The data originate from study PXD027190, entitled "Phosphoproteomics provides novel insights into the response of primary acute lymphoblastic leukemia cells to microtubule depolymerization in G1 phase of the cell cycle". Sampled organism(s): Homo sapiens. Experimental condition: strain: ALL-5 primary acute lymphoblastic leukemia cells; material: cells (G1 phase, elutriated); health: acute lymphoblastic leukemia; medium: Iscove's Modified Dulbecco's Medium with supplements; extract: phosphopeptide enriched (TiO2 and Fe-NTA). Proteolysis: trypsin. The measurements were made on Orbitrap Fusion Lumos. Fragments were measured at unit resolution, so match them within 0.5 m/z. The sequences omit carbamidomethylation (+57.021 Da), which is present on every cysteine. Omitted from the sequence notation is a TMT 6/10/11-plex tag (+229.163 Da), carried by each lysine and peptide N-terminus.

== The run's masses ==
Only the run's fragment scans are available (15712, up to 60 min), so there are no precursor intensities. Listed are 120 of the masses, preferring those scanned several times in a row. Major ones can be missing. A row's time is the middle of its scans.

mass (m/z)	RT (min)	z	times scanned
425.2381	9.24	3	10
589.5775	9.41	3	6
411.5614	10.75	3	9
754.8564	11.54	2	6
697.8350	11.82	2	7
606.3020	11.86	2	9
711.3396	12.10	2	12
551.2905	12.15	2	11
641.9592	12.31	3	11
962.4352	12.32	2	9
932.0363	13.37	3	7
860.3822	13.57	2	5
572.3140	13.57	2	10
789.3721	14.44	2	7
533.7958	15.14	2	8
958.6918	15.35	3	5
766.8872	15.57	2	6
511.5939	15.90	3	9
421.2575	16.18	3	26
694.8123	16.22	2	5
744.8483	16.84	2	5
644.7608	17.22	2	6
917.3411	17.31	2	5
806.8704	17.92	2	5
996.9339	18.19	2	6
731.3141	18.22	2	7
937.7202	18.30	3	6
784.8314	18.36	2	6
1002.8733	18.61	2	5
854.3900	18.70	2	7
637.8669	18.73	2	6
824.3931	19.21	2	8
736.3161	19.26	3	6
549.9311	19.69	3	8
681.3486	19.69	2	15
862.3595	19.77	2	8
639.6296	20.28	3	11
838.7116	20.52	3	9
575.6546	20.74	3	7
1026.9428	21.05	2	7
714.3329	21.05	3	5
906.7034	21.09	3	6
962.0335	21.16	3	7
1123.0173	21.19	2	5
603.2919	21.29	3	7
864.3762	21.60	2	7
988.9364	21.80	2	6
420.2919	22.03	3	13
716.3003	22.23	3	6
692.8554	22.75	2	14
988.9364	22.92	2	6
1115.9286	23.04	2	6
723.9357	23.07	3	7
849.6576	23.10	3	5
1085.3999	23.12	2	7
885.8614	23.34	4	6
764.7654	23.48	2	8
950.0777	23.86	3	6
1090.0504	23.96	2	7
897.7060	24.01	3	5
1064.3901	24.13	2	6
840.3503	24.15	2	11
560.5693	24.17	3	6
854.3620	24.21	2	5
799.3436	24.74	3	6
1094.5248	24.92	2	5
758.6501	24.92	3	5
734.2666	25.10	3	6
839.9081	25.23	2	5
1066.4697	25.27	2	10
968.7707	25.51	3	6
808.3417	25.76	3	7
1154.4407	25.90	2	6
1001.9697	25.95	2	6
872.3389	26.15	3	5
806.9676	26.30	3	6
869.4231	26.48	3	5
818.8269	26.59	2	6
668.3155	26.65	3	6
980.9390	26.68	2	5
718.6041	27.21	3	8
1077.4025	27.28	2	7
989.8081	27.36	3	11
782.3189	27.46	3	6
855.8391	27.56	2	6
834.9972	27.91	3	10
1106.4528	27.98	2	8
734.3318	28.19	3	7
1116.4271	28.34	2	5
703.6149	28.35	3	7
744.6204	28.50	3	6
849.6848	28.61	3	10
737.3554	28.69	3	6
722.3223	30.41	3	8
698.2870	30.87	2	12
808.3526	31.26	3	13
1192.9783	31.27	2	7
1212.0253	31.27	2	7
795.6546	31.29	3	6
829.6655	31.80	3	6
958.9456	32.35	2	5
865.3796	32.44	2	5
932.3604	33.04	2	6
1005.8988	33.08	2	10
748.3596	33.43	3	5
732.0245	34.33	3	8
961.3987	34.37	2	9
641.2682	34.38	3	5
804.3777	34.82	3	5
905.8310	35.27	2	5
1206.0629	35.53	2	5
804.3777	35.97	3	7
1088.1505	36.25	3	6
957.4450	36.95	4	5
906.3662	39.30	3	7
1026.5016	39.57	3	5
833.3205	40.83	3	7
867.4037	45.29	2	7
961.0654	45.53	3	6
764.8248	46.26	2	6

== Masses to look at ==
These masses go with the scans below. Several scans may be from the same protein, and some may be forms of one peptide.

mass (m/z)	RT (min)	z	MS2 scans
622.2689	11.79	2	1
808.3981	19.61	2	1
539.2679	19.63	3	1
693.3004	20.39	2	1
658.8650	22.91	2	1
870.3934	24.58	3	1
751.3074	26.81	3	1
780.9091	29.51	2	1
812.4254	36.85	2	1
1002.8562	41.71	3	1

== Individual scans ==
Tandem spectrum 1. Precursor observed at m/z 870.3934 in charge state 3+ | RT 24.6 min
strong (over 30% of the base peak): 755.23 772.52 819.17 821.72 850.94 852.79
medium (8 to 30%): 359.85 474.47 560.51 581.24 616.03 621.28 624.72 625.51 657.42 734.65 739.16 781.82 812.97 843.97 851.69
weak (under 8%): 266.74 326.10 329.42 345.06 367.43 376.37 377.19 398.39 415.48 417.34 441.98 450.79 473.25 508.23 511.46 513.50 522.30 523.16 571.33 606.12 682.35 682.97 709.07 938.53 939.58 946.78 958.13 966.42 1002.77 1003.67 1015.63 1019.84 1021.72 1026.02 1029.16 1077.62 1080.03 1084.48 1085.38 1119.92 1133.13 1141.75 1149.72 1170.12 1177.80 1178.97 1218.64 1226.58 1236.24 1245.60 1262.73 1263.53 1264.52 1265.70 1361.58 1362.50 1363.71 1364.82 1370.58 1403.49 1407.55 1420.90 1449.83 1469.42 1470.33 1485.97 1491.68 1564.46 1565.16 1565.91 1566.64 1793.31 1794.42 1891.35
Hits:
- DYLLSES[+79.9663]EDEGDNDGERK [tentative, 55%]
- DYLLS[+79.9663]ESEDEGDNDGERK [tentative, 40%]
Interpreted peaks, taking the likeliest candidate:
y4 2+ 359.85
y6 2+ 474.47
y8 1119.92
y8 2+ 560.51
y9 2+ 624.72
y10 2+ 682.35
y14 2+ 938.53
y17 2+ 1133.13
b3 621.28
b4 734.65
b5 821.72
b9 1361.58
y9-H2O 2+ 616.03
y12-H3PO4 2+ 781.82
y16-H3PO4 2+ 1002.77
y17-H3PO4 2+ 1084.48
b7-H3PO4 1019.84
b11-H3PO4 1449.83
b9 13C 1362.50

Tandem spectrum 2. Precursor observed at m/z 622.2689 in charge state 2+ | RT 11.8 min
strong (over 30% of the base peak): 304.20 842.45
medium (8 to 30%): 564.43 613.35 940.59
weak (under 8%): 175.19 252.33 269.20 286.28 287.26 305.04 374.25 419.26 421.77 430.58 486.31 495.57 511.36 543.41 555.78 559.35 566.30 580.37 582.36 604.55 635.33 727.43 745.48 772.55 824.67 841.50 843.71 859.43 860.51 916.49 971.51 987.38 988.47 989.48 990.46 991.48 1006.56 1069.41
Hits:
- GSHS[+79.9663]FDER [firm, 99%]
Interpreted peaks:
y1 175.19
y2 304.20
y3 419.26
y4 566.30
b2 374.25
b3 511.36
b6 940.59
b7 1069.41
y2-H2O 286.28
y5-H3PO4 635.33
y7-H3PO4 859.43
b4-H3PO4 580.37
b5-H3PO4 727.43
b6-H3PO4 842.45
b6-H3PO4 2+ 421.77
b7-H3PO4 971.51
b7-H3PO4 2+ 486.31
parent-H2O 2+ 613.35

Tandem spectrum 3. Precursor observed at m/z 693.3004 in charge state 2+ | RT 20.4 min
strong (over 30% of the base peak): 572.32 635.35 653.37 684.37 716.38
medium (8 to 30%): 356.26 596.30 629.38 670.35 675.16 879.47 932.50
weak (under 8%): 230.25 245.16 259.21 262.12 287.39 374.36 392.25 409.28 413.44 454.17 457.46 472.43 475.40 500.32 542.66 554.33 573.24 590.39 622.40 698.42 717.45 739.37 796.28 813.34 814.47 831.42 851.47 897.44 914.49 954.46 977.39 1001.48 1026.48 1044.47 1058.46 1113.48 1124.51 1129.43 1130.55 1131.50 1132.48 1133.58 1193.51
Hits:
- GS[+79.9663]TDSGYFSR [firm, 98%]
Interpreted peaks:
y2 262.12
y3 409.28
y5 629.38
y6 716.38
y7 831.42
y8 932.50
b1 287.39
b2 454.17
b4 670.35
b7 977.39
b8 1124.51
y2-NH3 245.16
y3-NH3 392.25
y4-H2O 554.33
y6-H2O 698.42
y8-H2O 914.49
y9-H3PO4 1001.48
b2-H3PO4 356.26
b3-H3PO4 457.46
b5-H2O 739.37
b6-H2O 796.28
b7-H3PO4 879.47
b8-H3PO4 1026.48
b9-H3PO4 1113.48
b9-H2O 1193.51
a1 259.21
y4 or b4-H3PO4 572.32
parent-H2O 2+ 684.37
y6 13C 717.45

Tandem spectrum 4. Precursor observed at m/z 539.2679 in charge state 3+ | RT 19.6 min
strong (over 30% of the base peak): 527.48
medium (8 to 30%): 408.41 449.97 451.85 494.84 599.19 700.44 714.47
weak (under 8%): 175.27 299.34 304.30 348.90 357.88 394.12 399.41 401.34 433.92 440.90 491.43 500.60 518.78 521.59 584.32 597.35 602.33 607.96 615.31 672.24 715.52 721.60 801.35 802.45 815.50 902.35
Hits:
- NALSVTTTS[+79.9663]QER [tentative, 60%]
- NALSVTTT[+79.9663]SQER [speculative, 25%]
- NALSVTT[+79.9663]TSQER [speculative, 10%]
Interpreted peaks, taking the likeliest candidate:
y2 304.30
y4 599.19
y5 700.44
y6 801.35
y6 2+ 401.34
y7 902.35
y7 2+ 451.85
b4 615.31
b5 714.47
b6 815.50
b6 2+ 408.41
b11 2+ 721.60
y5-H3PO4 602.33
b4-H2O 597.35
b6-H2O 2+ 399.41
b7-H2O 2+ 449.97
b5 13C 715.52
y6 13C 802.45

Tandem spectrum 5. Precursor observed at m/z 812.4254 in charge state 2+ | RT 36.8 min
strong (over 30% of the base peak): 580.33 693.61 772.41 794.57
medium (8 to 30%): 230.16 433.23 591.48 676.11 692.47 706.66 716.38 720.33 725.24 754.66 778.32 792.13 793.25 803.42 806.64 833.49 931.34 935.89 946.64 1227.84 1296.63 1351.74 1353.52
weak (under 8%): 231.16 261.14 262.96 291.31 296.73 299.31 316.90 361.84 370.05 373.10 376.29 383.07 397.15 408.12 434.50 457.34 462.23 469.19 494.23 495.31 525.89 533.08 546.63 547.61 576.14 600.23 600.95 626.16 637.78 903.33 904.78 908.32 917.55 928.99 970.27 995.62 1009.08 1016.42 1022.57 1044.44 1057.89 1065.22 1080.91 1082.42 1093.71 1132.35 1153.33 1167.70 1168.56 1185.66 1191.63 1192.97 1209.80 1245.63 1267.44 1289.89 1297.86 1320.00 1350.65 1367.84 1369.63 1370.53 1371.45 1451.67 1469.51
Hits:
- S[+79.9663]YEEIIFGK [firm, 99%]
Interpreted peaks:
y1 376.29
y2 433.23
y3 580.33
y4 693.61
y5 806.64
y6 935.89
y7 2+ 533.08
y8 1227.84
b1 397.15
b5 931.34
b6 1044.44
b7 1191.63
y6-H2O 917.55
y8-H2O 1209.80
b2-H3PO4 462.23
b3-H3PO4 591.48
b4-H3PO4 720.33
b5-H3PO4 833.49
b6-H3PO4 946.64
b7-H3PO4 1093.71
parent-H2O 2+ 803.42

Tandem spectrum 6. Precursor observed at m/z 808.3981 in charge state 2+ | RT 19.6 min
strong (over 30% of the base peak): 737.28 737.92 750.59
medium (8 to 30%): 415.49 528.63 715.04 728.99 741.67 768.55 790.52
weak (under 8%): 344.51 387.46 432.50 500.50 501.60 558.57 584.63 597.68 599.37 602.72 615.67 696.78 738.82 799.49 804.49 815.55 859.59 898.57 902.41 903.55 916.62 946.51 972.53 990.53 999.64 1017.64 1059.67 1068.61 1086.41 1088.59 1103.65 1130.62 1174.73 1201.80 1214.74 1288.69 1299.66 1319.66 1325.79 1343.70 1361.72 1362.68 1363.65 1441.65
Hits:
- NALSVTTTS[+79.9663]QER [good, 95%]
Interpreted peaks:
y3 432.50
y7 902.41
y9 1088.59
b1 344.51
b2 415.49
b3 528.63
b4 615.67
b6 815.55
b7 916.62
y7-H3PO4 804.49
y9-H3PO4 990.53
y10-H3PO4 1103.65
y11-H3PO4 1174.73
b5-H2O 696.78
b7-H2O 898.57
b8-H2O 999.64
b10-H3PO4 1214.74
b11-H3PO4 1343.70
a2 387.46

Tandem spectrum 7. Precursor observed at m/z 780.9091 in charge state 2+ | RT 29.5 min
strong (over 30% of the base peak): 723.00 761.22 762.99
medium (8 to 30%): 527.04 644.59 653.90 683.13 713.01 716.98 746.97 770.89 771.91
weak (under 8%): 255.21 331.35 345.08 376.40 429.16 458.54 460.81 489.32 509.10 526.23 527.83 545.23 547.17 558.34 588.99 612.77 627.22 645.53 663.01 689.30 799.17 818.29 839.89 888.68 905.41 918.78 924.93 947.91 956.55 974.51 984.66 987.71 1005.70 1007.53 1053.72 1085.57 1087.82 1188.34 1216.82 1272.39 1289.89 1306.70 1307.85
Hits:
- DISCLSS[+79.9663]LK [good, 90%]
Interpreted peaks:
y1 376.40
y2 489.32
b1 345.08
b3 545.23
b5 818.29
b6 905.41
y3-H3PO4 558.34
b3-H2O 527.04
b7-H3PO4 974.51
parent-H2O 2+ 771.91

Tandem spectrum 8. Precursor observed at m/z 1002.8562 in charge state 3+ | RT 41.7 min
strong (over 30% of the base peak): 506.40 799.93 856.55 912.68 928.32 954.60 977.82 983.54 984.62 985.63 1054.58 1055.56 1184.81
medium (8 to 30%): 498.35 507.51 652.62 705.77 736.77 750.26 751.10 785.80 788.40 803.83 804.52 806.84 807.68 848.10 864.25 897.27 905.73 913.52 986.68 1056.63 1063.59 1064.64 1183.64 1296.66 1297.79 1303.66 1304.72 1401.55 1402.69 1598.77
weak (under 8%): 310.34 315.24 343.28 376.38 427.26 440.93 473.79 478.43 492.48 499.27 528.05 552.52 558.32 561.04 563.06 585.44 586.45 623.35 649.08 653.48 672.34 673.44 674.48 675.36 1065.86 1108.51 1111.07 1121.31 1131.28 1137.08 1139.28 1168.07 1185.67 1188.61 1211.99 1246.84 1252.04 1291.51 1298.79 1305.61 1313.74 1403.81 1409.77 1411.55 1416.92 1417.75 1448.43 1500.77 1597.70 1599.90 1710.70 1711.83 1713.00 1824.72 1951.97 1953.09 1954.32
Hits:
- LYPANFQGS[+79.9663]NPVLLEAPVDSSPLIR [firm, 99%]
Interpreted peaks:
y4 498.35
y6 672.34
y9 983.54
y9 2+ 492.48
y10 1054.58
y11 1183.64
y12 1296.66
y12 2+ 649.08
y13 1409.77
y13 2+ 705.77
y15 2+ 803.83
b1 343.28
b2 506.40
b5 788.40
b7 1063.59
b10 1401.55
b12 1597.70
b13 1710.70
b14 2+ 912.68
b15 1953.09
b19 2+ 1168.07
b24 2+ 1416.92
b13-H3PO4 2+ 806.84
b15-H3PO4 2+ 928.32
a1 315.24
b12-H3PO4 2+ or b11 2+ 750.26
b10-H3PO4 or b22 2+ 1303.66
y4 13C 499.27
b2 13C 507.51
b7 13C 1064.64
b12 13C 1598.77

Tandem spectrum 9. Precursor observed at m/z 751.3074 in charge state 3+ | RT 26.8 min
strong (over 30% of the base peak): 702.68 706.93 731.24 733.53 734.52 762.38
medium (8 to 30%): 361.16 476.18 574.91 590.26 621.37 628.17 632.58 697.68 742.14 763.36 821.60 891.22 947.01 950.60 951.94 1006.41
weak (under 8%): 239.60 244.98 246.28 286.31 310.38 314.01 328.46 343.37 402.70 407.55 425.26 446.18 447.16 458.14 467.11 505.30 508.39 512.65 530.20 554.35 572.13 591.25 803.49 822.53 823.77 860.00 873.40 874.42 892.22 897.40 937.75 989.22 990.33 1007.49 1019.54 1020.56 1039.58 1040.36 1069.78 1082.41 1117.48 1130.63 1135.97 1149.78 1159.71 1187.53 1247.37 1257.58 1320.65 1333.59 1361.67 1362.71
Hits:
- DYLLSES[+79.9663]EDEGDNDGER [good, 90%]
- DYLLS[+79.9663]ESEDEGDNDGER [speculative, 10%]
Interpreted peaks, taking the likeliest candidate:
y3 361.16
y4 476.18
y5 590.26
y7 762.38
y8 891.22
y8 2+ 446.18
y9 1006.41
b2 508.39
b3 621.37
b5 821.60
b6 950.60
b9 1361.67
y4-H2O 458.14
y12-H3PO4 1333.59
b5-H2O 803.49
b7-H3PO4 1019.54
b8-H3PO4 2+ 574.91
b9-H3PO4 2+ 632.58
b14-H3PO4 2+ 897.40
y5 13C 591.25
y7 13C 763.36
b5 13C 822.53
y8 13C 892.22
y9 13C 1007.49
b7-H3PO4 13C 1020.56
b9 13C 1362.71

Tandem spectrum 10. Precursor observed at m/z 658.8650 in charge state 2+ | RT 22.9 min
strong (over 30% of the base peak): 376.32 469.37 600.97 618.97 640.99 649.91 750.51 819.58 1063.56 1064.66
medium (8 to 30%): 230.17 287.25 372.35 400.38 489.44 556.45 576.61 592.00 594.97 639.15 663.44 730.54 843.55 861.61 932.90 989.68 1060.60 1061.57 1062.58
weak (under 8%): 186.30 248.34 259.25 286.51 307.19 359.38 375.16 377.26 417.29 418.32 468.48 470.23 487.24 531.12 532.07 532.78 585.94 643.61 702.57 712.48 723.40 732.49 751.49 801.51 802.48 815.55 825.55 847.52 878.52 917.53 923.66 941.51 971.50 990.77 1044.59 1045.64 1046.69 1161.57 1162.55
Hits:
- GIS[+79.9663]SSSLK [tentative, 60%]
- GISS[+79.9663]SSLK [tentative, 40%]
Interpreted peaks, taking the likeliest candidate:
y1 376.32
y2 489.44
y3 576.61
y4 663.44
y5 750.51
y6 917.53
b1 287.25
b2 400.38
b7 941.51
y5-H2O 732.49
y6-H3PO4 819.58
b3-H3PO4 469.37
b4-H3PO4 556.45
b5-H3PO4 643.61
b5-H2O 723.40
b6-H3PO4 730.54
b7-H3PO4 843.55
a1 259.25
a2 372.35
parent-H2O 2+ 649.91
y1 13C 377.26
b3-H3PO4 13C 470.23
y5 13C 751.49

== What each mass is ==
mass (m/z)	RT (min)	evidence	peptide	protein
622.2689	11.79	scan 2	GSHS[+79.9663]FDER	HIVEP2
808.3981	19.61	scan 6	NALSVTTTS[+79.9663]QER	HIVEP2
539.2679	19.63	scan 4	NALSVTTTS[+79.9663]QER (site uncertain)	HIVEP2
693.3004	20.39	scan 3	GS[+79.9663]TDSGYFSR	HIVEP2 (or a close relative)
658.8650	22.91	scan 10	GIS[+79.9663]SSSLK (site uncertain)	HIVEP2
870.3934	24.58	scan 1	DYLLSES[+79.9663]EDEGDNDGERK (site uncertain)	UTP14A
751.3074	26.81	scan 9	DYLLSES[+79.9663]EDEGDNDGER (site uncertain)	UTP14A
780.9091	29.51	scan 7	DISCLSS[+79.9663]LK	HIVEP2
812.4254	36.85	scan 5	S[+79.9663]YEEIIFGK	HIVEP2
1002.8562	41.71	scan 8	LYPANFQGS[+79.9663]NPVLLEAPVDSSPLIR	HIVEP2

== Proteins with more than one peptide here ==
- Scans 1 and 9: 2 peptides of U3 small nucleolar RNA-associated protein 14 homolog A (UTP14A, Q9BVJ6). These scans cover residues 25-42 of its 771 residues.
- Scans 2, 3, 4, 5, 6, 7, 8 and 10: 7 peptides of Transcription factor HIVEP2 (HIVEP2, P31629). These scans cover residues 394-403, 420-428, 436-447, 518-542, 562-569, 617-624 and 660-668 of its 2446 residues. 1 of the peptides could also come from a close relative.